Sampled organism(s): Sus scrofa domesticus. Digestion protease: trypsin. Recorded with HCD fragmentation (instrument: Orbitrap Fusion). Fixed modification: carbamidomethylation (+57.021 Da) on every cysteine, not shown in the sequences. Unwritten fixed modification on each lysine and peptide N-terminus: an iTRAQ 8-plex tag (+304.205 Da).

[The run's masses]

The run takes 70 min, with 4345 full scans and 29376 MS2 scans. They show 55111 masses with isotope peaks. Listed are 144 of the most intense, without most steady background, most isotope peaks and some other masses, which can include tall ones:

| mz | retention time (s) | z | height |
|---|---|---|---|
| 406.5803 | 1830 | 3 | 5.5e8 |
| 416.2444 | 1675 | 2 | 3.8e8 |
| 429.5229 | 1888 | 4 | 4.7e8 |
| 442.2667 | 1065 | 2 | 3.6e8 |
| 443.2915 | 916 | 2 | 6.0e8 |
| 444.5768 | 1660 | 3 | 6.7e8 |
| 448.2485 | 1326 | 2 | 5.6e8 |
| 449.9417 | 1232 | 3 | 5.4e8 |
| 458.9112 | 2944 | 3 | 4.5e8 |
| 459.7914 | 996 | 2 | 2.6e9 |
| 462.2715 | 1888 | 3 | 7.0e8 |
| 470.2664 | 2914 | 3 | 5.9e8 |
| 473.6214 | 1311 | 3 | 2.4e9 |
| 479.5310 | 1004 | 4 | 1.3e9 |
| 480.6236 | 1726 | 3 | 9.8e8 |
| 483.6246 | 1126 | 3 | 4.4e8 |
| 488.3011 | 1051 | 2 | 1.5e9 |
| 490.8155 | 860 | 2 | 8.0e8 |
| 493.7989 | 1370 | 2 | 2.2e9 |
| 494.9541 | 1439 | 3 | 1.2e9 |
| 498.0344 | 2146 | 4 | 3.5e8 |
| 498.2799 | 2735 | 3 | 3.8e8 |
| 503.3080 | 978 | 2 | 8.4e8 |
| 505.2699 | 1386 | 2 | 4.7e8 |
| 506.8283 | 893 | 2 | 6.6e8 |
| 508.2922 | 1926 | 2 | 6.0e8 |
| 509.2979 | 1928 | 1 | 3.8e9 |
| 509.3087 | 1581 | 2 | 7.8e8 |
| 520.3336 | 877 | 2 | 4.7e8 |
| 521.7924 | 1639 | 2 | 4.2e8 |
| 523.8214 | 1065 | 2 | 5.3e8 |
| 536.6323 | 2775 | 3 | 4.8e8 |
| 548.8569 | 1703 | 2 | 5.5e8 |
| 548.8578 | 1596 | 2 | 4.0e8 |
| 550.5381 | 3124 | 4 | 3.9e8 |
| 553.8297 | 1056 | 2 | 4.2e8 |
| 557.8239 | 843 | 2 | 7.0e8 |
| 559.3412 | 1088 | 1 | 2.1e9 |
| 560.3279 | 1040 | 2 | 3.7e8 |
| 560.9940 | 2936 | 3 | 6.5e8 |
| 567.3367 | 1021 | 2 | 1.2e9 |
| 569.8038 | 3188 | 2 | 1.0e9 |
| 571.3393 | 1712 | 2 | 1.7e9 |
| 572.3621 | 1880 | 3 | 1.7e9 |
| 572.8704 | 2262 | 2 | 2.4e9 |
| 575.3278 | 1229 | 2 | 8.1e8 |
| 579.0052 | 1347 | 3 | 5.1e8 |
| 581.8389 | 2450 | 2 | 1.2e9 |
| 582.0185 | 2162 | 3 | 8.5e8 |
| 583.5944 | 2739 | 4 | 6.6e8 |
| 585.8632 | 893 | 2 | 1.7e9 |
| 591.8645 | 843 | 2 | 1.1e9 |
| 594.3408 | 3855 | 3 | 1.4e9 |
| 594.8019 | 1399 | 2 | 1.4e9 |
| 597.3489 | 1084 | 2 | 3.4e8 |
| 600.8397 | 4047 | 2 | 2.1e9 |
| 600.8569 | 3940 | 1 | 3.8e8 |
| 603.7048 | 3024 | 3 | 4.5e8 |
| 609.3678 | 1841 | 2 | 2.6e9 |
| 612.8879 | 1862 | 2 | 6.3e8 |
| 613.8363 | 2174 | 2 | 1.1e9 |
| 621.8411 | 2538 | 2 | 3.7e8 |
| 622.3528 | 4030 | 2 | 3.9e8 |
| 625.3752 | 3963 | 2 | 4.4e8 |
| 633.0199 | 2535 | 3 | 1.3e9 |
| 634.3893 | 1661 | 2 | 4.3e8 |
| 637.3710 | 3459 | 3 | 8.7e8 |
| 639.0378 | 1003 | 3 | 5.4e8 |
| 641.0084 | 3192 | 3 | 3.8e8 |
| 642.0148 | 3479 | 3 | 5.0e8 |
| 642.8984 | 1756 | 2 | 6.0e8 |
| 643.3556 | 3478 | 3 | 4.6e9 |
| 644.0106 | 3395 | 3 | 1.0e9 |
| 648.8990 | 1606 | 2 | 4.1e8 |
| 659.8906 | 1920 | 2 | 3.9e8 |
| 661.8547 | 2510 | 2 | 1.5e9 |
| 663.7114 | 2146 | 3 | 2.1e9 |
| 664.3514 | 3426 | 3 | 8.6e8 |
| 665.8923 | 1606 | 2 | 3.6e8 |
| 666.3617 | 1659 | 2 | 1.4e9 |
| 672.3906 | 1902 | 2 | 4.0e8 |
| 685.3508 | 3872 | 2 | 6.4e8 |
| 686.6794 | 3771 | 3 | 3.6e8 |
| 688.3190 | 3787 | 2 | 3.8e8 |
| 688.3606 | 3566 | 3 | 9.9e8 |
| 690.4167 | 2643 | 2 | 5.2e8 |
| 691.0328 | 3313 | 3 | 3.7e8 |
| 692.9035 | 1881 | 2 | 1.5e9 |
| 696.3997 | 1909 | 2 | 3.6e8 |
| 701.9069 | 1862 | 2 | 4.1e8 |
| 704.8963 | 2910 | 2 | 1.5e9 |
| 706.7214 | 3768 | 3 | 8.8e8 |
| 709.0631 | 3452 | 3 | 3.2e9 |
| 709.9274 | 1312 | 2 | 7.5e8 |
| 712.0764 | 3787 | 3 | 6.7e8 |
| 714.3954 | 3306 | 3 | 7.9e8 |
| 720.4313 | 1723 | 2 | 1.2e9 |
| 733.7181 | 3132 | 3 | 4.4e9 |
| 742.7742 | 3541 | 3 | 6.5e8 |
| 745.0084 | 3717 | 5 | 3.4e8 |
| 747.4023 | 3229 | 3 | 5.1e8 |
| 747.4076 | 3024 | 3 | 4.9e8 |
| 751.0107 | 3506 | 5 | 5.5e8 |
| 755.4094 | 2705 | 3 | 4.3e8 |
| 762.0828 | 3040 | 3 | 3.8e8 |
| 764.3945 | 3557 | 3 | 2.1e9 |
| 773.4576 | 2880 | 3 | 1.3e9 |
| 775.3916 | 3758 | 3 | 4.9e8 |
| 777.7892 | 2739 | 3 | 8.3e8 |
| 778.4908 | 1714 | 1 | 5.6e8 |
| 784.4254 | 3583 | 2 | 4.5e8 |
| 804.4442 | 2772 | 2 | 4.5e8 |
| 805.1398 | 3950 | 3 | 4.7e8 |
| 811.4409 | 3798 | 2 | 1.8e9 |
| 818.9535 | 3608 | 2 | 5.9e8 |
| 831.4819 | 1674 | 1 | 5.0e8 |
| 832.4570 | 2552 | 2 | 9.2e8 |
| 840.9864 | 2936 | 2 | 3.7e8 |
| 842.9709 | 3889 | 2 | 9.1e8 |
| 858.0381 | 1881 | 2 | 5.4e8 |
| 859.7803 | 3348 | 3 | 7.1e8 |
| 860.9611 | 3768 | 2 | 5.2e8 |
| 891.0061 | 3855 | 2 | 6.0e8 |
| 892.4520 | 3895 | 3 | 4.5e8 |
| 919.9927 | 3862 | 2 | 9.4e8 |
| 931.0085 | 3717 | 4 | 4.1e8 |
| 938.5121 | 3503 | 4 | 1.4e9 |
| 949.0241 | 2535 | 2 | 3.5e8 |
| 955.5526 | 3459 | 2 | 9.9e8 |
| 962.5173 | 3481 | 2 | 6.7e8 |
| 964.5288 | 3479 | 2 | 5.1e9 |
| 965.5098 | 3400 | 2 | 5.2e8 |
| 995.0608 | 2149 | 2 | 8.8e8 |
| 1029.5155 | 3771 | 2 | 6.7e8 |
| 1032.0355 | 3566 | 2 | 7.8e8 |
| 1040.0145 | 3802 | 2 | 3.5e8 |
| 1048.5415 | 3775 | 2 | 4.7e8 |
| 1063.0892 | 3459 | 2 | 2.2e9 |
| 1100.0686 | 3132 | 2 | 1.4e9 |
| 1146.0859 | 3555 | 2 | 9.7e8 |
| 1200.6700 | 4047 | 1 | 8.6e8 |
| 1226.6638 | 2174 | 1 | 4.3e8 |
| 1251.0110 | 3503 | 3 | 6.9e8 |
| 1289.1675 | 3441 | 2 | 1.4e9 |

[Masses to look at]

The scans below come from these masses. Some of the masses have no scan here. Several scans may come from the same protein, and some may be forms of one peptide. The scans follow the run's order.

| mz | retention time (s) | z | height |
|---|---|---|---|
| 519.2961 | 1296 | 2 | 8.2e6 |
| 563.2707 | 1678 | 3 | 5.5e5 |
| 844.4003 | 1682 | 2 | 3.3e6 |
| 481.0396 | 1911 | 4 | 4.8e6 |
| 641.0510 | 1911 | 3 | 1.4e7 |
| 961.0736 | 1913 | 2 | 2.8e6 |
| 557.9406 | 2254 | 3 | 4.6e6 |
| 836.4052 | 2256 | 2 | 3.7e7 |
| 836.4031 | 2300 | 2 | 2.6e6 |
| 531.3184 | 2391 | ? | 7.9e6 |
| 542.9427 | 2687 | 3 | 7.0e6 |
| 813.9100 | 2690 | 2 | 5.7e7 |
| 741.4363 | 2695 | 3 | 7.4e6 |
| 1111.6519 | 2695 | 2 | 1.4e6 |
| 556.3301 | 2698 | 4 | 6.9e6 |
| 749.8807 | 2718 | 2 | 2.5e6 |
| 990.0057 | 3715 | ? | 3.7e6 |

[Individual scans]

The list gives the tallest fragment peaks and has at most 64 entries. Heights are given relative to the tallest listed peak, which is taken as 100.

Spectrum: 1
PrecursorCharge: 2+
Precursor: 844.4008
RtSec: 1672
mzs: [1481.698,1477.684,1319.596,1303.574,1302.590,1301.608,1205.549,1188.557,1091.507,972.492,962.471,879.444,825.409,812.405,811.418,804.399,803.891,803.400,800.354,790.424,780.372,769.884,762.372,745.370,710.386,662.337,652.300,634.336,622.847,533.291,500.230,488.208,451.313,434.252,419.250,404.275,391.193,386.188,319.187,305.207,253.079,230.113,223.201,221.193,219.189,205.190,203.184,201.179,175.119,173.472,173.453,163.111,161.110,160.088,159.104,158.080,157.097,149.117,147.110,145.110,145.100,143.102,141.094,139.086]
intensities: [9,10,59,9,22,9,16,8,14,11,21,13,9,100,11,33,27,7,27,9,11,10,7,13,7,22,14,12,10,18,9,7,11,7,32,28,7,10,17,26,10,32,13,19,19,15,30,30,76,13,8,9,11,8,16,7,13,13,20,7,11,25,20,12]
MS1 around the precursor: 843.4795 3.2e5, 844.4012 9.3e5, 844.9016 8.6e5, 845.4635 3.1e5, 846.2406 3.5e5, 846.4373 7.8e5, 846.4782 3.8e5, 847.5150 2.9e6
Peak labels: 175.119 -> y1 +R, 391.193 -> y3 +TD, 652.300 -> y5 +FN, 780.372 -> y6 +Q, 879.444 -> y7 +V, 419.250 -> b1 +N, 533.291 -> b2 +N, 662.337 -> b3 +E, 488.208 -> y4-NH3, 962.471 -> y8-CH4SO, 1091.507 -> y9-CH4SO, 1205.549 -> y10-CH4SO, 634.336 -> a3, 812.405 -> p-CH4SO^2
Sequence: NNEM[Oxidation]VQFNTDR 0.99

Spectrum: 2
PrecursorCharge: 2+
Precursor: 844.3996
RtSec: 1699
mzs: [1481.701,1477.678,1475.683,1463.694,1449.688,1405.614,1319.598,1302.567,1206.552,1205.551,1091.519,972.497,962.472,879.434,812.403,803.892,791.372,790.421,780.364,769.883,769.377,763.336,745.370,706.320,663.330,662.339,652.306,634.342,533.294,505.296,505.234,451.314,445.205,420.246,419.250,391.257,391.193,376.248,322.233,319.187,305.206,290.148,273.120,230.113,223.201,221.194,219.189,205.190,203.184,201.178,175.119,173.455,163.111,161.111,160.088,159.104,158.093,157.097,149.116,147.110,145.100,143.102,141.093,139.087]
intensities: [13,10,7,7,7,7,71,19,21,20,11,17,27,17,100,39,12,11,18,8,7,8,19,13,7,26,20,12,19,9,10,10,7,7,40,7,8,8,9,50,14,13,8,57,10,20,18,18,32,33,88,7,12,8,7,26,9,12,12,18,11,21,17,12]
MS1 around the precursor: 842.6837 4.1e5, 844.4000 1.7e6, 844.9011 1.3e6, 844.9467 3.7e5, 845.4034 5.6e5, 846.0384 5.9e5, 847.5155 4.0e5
The same precursor as scan 1 and at about the same time. Shared peaks include that scan's b1, b2, b3, y1, y3, y5, y6 and y7.
Peak labels: 175.119 -> y1 +R, 290.148 -> y2 +D, 391.193 -> y3 +T, 505.234 -> y4 +N, 652.306 -> y5 +F, 780.364 -> y6 +Q, 879.434 -> y7 +V, 419.250 -> b1 +N, 533.294 -> b2 +N, 662.339 -> b3 +E, 158.093 -> y1-NH3, 273.120 -> y2-NH3, 763.336 -> y6-NH3, 962.472 -> y8-CH4SO, 1205.551 -> y10-CH4SO, 791.372 -> b4-H2O, 1449.688 -> b10-CH4SO, 391.257 -> a1, 505.296 -> a2, 634.342 -> a3, 812.403 -> p-CH4SO^2, 1206.552 -> y10-CH4SO+i
Sequence: NNEM[Oxidation]VQFNTDR 0.99

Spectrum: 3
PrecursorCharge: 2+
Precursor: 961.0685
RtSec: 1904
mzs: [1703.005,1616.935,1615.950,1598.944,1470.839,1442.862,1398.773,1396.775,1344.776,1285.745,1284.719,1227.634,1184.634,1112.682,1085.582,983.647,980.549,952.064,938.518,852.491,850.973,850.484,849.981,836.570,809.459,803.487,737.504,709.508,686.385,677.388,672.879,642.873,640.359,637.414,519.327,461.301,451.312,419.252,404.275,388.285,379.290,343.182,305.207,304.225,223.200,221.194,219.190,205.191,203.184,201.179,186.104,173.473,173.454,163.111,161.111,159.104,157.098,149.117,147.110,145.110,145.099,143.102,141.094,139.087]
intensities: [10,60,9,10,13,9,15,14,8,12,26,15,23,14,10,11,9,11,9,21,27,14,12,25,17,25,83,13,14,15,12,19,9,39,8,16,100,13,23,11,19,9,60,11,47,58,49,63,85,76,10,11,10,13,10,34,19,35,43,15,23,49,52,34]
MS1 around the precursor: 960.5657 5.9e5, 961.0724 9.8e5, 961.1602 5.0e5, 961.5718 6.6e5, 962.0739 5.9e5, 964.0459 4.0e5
Peak labels: 451.312 -> y1 +K, 637.414 -> y3 +SV, 809.459 -> y5 +GD, 938.518 -> y6 +E, 1085.582 -> y7 +F, 1184.634 -> y8 +V, 737.504 -> b1 +K, 836.570 -> b2 +V, 983.647 -> b3 +F, 1112.682 -> b4 +E, 1284.719 -> b6 +GD, 642.873 -> b6^2, 686.385 -> b7^2 +S, 1470.839 -> b8 +V, 677.388 -> b7-H2O^2, 709.508 -> a1, 952.064 -> p-H2O^2, 305.207 -> whole tag
Sequence: KVFEGDSVK 0.99

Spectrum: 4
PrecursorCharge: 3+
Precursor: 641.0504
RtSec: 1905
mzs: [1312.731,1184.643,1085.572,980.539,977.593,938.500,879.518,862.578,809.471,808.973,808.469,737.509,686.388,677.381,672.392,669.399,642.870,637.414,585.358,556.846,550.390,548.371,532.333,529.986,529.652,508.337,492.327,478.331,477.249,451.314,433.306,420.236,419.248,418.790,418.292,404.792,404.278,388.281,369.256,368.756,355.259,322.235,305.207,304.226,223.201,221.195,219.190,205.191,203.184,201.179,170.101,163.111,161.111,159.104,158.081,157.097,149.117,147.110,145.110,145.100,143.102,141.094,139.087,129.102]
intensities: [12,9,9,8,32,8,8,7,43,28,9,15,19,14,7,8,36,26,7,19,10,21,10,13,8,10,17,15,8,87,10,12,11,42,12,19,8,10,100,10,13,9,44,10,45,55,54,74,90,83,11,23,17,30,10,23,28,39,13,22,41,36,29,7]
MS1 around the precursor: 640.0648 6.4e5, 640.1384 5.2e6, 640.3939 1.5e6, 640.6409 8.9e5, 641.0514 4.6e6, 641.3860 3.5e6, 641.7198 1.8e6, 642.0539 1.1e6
The same neutral mass as scan 3, in a different charge state and at about the same time. Shared peaks include scan 3's b6^2, b7^2, y1, y3, y5, y6, y7 and y8.
Peak labels: 451.314 -> y1 +K, 550.390 -> y2 +V, 637.414 -> y3 +S, 809.471 -> y5 +GD, 938.500 -> y6 +E, 1085.572 -> y7 +F, 1184.643 -> y8 +V, 737.509 -> b1 +K, 369.256 -> b1^2, 418.790 -> b2^2 +V, 492.327 -> b3^2 +F, 556.846 -> b4^2 +E, 585.358 -> b5^2 +G, 642.870 -> b6^2 +D, 686.388 -> b7^2 +S, 433.306 -> y1-H2O, 677.381 -> b7-H2O^2
Sequence: KVFEGDSVK 0.99

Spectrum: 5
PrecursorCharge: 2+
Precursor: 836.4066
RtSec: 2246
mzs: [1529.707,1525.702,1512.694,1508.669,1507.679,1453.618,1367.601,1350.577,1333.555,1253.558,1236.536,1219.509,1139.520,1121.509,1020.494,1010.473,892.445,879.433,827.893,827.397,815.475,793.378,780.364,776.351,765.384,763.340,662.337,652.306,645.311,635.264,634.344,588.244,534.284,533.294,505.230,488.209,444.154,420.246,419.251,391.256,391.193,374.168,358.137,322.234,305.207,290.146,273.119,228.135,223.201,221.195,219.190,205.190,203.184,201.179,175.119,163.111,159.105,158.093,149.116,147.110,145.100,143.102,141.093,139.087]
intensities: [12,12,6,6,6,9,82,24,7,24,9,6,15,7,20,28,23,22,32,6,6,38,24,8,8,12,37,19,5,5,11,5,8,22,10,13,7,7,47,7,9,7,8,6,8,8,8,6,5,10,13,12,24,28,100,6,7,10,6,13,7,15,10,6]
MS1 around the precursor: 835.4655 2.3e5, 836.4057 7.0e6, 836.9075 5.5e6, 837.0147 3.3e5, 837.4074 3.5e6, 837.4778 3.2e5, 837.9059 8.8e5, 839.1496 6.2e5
Relative to scan 2, this peptide measures about 15.99 Da lighter. Shared peaks include scan 2's b3, y1, y2, y3, y4, y5, y6 and y7.
Peak labels: 175.119 -> y1 +R, 290.146 -> y2 +D, 391.193 -> y3 +T, 505.230 -> y4 +N, 652.306 -> y5 +F, 780.364 -> y6 +Q, 879.433 -> y7 +V, 1010.473 -> y8 +M, 1139.520 -> y9 +E, 1253.558 -> y10 +N, 419.251 -> b1 +N, 533.294 -> b2 +N, 662.337 -> b3 +E, 793.378 -> b4 +M, 892.445 -> b5 +V, 1020.494 -> b6 +Q, 158.093 -> y1-NH3, 273.119 -> y2-NH3, 374.168 -> y3-NH3, 488.209 -> y4-NH3, 763.340 -> y6-NH3, 1121.509 -> y9-H2O, 1236.536 -> y10-NH3, 645.311 -> b3-NH3, 776.351 -> b4-NH3, 391.256 -> a1, 634.344 -> a3, 765.384 -> a4, 827.397 -> p-H2O^2, 827.893 -> p-NH3^2, 228.135 -> internal VQ
Sequence: NNEMVQFNTDR 0.99

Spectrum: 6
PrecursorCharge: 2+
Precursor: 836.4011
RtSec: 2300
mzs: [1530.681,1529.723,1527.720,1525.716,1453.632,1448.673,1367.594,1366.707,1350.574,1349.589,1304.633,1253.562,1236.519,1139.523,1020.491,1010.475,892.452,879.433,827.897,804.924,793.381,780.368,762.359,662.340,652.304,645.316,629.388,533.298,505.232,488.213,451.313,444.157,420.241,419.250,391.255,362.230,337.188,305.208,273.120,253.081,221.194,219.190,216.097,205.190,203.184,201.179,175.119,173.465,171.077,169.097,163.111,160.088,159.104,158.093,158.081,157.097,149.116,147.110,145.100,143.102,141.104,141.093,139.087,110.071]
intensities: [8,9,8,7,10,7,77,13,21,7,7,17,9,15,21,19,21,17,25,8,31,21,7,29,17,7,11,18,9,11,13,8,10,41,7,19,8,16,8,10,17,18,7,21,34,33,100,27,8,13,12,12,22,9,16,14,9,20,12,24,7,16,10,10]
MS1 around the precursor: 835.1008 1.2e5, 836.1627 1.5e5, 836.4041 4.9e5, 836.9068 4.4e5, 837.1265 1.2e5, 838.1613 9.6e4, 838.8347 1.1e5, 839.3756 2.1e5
The same precursor as scan 5. The peaks in common include that scan's y1, y4, y5, y6, y7, y8, y9 and y10.
Peak labels: 175.119 -> y1 +R, 505.232 -> y4 +NTD, 652.304 -> y5 +F, 780.368 -> y6 +Q, 879.433 -> y7 +V, 1010.475 -> y8 +M, 1139.523 -> y9 +E, 1253.562 -> y10 +N, 419.250 -> b1 +N, 533.298 -> b2 +N, 662.340 -> b3 +E, 793.381 -> b4 +M, 892.452 -> b5 +V, 158.093 -> y1-NH3, 273.120 -> y2-NH3, 488.213 -> y4-NH3, 762.359 -> y6-H2O, 1236.519 -> y10-NH3, 645.316 -> b3-NH3, 391.255 -> a1, 827.897 -> p-NH3^2, 216.097 -> internal NT
Sequence: NNEMVQFNTDR 0.99

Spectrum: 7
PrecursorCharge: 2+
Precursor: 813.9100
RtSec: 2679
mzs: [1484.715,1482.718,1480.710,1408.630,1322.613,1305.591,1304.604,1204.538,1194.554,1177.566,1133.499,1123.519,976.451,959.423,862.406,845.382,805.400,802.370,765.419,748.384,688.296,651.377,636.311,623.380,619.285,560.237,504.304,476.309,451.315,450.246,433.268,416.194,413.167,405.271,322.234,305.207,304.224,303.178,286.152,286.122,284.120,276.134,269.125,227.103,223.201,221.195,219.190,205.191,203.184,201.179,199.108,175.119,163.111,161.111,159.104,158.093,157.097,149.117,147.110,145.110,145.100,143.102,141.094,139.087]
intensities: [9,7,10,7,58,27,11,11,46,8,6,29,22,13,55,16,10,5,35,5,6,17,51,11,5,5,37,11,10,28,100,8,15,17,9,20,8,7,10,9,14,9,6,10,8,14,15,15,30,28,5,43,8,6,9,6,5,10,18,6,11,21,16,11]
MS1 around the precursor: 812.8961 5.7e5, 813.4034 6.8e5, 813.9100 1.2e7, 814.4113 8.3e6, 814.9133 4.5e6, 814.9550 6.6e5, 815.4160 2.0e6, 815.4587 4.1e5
Peak labels: 175.119 -> y1 +R, 303.178 -> y2 +Q, 450.246 -> y3 +F, 636.311 -> y5 +GE, 862.406 -> y7 +PE, 976.451 -> y8 +N, 1123.519 -> y9 +F, 1194.554 -> y10 +A, 433.268 -> b1 +Q, 504.304 -> b2 +A, 651.377 -> b3 +F, 765.419 -> b4 +N, 158.093 -> y1-NH3, 286.152 -> y2-NH3, 619.285 -> y5-NH3, 845.382 -> y7-NH3, 959.423 -> y8-NH3, 476.309 -> a2, 623.380 -> a3, 805.400 -> p-NH3^2, 199.108 -> internal PE-CO, 227.103 -> internal PE, 276.134 -> internal FQ, 413.167 -> internal PEGE, 560.237 -> internal PEGEF, 688.296 -> internal PEGEFQ
Sequence: QAFNPEGEFQR 0.99

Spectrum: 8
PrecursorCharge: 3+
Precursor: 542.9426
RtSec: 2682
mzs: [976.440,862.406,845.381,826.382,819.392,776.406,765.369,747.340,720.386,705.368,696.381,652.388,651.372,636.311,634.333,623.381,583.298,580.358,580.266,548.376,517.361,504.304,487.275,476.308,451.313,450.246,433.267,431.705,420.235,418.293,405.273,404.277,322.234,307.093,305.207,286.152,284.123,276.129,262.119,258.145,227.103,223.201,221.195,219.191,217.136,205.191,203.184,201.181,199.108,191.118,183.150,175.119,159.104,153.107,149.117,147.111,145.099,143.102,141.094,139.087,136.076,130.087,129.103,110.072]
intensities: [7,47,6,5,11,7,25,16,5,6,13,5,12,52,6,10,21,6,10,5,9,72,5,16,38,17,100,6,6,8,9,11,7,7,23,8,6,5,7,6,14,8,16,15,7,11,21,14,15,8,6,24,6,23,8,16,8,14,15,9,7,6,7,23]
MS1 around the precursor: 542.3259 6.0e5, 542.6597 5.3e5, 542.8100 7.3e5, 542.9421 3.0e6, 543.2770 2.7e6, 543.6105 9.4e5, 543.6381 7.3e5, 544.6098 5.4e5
The same neutral mass as scan 7, in a different charge state and at about the same time. Shared peaks include scan 7's b1, b2, b3, y1, y3, y5, y7 and y8.
Peak labels: 175.119 -> y1 +R, 450.246 -> y3 +FQ, 636.311 -> y5 +GE, 862.406 -> y7 +PE, 431.705 -> y7^2, 976.440 -> y8 +N, 433.267 -> b1 +Q, 504.304 -> b2 +A, 651.372 -> b3 +F, 286.152 -> y2-NH3, 747.340 -> y6-H2O, 845.381 -> y7-NH3, 487.275 -> b2-NH3, 405.273 -> a1, 476.308 -> a2, 623.381 -> a3, 199.108 -> internal PE-CO, 227.103 -> internal PE, 262.119 -> internal FN, 284.123 -> internal PEG
Sequence: QAFNPEGEFQR 0.99

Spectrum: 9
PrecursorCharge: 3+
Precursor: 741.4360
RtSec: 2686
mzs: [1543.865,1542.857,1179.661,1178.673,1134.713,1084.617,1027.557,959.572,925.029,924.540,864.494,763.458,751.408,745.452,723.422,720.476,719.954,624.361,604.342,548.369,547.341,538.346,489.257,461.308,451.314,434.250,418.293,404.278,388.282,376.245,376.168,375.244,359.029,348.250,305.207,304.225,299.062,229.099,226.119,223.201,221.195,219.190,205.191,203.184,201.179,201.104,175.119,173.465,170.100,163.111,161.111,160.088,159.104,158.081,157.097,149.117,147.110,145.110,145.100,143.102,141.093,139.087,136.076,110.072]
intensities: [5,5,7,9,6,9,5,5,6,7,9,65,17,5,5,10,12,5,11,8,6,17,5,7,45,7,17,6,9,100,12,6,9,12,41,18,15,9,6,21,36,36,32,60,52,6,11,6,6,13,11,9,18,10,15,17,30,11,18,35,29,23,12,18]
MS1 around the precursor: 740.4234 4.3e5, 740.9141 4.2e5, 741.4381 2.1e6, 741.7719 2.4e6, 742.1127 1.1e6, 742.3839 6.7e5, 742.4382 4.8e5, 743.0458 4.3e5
Peak labels: 451.314 -> y1 +K, 538.346 -> y2 +S, 763.458 -> y4 +PQ, 376.245 -> b1 +A, 604.342 -> b3 +PM, 751.408 -> b4 +F, 864.494 -> b5 +I, 1027.557 -> b6 +Y, 745.452 -> y4-H2O, 348.250 -> a1, 376.168 -> internal PMF, 1084.617 -> internal PMFIYK, 136.076 -> imm Y
Sequence: APMFIYKPQSK 0.99

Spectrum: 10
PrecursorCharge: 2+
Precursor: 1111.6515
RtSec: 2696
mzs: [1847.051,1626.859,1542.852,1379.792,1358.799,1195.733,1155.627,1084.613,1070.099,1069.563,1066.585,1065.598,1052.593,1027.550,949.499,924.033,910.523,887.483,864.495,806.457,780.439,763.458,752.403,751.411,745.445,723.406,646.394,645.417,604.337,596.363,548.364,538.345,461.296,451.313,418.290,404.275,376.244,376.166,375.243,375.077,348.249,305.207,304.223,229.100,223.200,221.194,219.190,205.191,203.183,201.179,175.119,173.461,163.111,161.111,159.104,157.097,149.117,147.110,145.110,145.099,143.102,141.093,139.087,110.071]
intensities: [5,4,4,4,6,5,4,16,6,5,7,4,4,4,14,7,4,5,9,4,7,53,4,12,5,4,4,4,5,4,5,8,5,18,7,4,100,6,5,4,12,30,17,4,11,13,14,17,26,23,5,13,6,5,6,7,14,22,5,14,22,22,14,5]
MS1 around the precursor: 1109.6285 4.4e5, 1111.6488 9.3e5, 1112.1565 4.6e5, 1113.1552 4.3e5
The same neutral mass as scan 9, at another charge and at about the same time. The peaks in common include that scan's b1, b3, b4, b5, b6, y1, y2 and y4.
Peak labels: 451.313 -> y1 +K, 538.345 -> y2 +S, 763.458 -> y4 +PQ, 1195.733 -> y5 +K, 1358.799 -> y6 +Y, 1847.051 -> y10, 924.033 -> y10^2, 376.244 -> b1 +A, 604.337 -> b3 +PM, 751.411 -> b4 +F, 864.495 -> b5 +I, 1027.550 -> b6 +Y, 745.445 -> y4-H2O, 348.249 -> a1, 723.406 -> a4, 376.166 -> internal PMF, 1084.613 -> internal PMFIYK
Sequence: APMFIYKPQSK 0.99

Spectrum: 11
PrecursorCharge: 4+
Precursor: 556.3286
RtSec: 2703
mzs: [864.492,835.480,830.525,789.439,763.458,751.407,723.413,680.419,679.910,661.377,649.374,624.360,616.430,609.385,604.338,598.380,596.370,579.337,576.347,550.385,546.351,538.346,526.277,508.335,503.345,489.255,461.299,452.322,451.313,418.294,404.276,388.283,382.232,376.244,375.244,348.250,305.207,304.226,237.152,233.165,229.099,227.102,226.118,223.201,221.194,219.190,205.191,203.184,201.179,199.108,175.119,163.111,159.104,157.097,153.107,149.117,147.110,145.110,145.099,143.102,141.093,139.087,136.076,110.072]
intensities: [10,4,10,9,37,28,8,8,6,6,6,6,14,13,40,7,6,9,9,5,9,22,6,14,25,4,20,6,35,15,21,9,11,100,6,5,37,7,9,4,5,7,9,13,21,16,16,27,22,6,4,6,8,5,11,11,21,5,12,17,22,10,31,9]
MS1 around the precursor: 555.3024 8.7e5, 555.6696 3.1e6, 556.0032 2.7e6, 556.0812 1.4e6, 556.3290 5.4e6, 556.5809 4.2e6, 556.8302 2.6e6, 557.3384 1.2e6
The same neutral mass as scan 9, at another charge and at about the same time. Recurring here: scan 9's b1, b3, b4, b5, y1, y2 and y4.
Peak labels: 451.313 -> y1 +K, 538.346 -> y2 +S, 763.458 -> y4 +PQ, 382.232 -> y4^2, 598.380 -> y5^2 +K, 679.910 -> y6^2 +Y, 376.244 -> b1 +A, 604.338 -> b3 +PM, 751.407 -> b4 +F, 864.492 -> b5 +I, 649.374 -> y3-NH3, 348.250 -> a1, 576.347 -> a3, 723.413 -> a4, 136.076 -> imm Y
Sequence: APMFIYKPQSK 0.99
Probably co-isolated: VVIVDPETGK, charge 3, m/z 555.67; its peaks: 503.345 -> b2, 508.335 -> y2, 609.385 -> y3, 616.430 -> b3, 830.525 -> b5, 835.480 -> y5

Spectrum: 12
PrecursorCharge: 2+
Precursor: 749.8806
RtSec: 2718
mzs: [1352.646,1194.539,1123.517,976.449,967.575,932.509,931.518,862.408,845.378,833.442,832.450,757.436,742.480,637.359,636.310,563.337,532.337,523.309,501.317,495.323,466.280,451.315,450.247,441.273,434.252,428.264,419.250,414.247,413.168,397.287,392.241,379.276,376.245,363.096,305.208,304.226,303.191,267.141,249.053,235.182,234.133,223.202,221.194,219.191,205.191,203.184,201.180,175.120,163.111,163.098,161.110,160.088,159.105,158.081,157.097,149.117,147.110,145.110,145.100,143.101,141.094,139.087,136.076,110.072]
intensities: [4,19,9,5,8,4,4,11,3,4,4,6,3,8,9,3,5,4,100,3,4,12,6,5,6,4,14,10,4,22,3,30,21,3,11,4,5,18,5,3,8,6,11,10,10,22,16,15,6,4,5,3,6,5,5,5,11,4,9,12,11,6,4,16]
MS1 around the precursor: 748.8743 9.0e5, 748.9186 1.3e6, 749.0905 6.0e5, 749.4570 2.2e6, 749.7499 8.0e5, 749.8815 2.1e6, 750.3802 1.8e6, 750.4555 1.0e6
Compared with scan 7, this peptide measures about 128.06 Da lighter. Shared peaks include scan 7's y1, y3, y5, y7, y8 and y9. Shifted by that mass: that scan's b2 to 376.245 (b1 here), b3 to 523.309 (b2 here), b4 to 637.359 (b3 here).
Peak labels: 175.120 -> y1 +R, 450.247 -> y3 +FQ, 636.310 -> y5 +GE, 862.408 -> y7 +PE, 976.449 -> y8 +N, 1123.517 -> y9 +F, 376.245 -> b1 +A, 523.309 -> b2 +F, 637.359 -> b3 +N, 845.378 -> y7-NH3, 495.323 -> a2
Sequence: AFNPEGEFQR 0.99

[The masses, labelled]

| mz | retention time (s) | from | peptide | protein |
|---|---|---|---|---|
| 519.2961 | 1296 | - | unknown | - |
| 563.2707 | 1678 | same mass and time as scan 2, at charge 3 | NNEM[Oxidation]VQFNTDR | Myotilin (A0A8D1UUJ1) |
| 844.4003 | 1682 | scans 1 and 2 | NNEM[Oxidation]VQFNTDR | Myotilin (A0A8D1UUJ1) |
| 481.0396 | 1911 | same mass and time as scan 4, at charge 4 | KVFEGDSVK | Myotilin (A0A8D1UUJ1) |
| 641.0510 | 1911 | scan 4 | KVFEGDSVK | Myotilin (A0A8D1UUJ1) |
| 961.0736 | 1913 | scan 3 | KVFEGDSVK | Myotilin (A0A8D1UUJ1) |
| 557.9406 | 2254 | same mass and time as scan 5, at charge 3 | NNEMVQFNTDR | Myotilin (A0A8D1UUJ1) |
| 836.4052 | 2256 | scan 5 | NNEMVQFNTDR | Myotilin (A0A8D1UUJ1) |
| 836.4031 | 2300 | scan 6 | NNEMVQFNTDR | Myotilin (A0A8D1UUJ1) |
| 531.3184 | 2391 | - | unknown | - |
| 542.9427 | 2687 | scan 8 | QAFNPEGEFQR | Myotilin (A0A8D1UUJ1) |
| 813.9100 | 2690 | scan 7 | QAFNPEGEFQR | Myotilin (A0A8D1UUJ1) |
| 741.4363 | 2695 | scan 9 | APMFIYKPQSK | Myotilin (A0A8D1UUJ1) |
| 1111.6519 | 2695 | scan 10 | APMFIYKPQSK | Myotilin (A0A8D1UUJ1) |
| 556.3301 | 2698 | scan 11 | APMFIYKPQSK | Myotilin (A0A8D1UUJ1) |
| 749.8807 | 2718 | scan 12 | AFNPEGEFQR | Myotilin (A0A8D1UUJ1) |
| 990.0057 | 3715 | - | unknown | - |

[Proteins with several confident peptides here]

- Scans 1, 2, 3, 4, 5, 6, 7, 8, 9, 10, 11 and 12: 5 peptides of Myotilin (A0A8D1UUJ1). These scans cover residues 486-505, 523-533 and 613-623 of its 636 residues.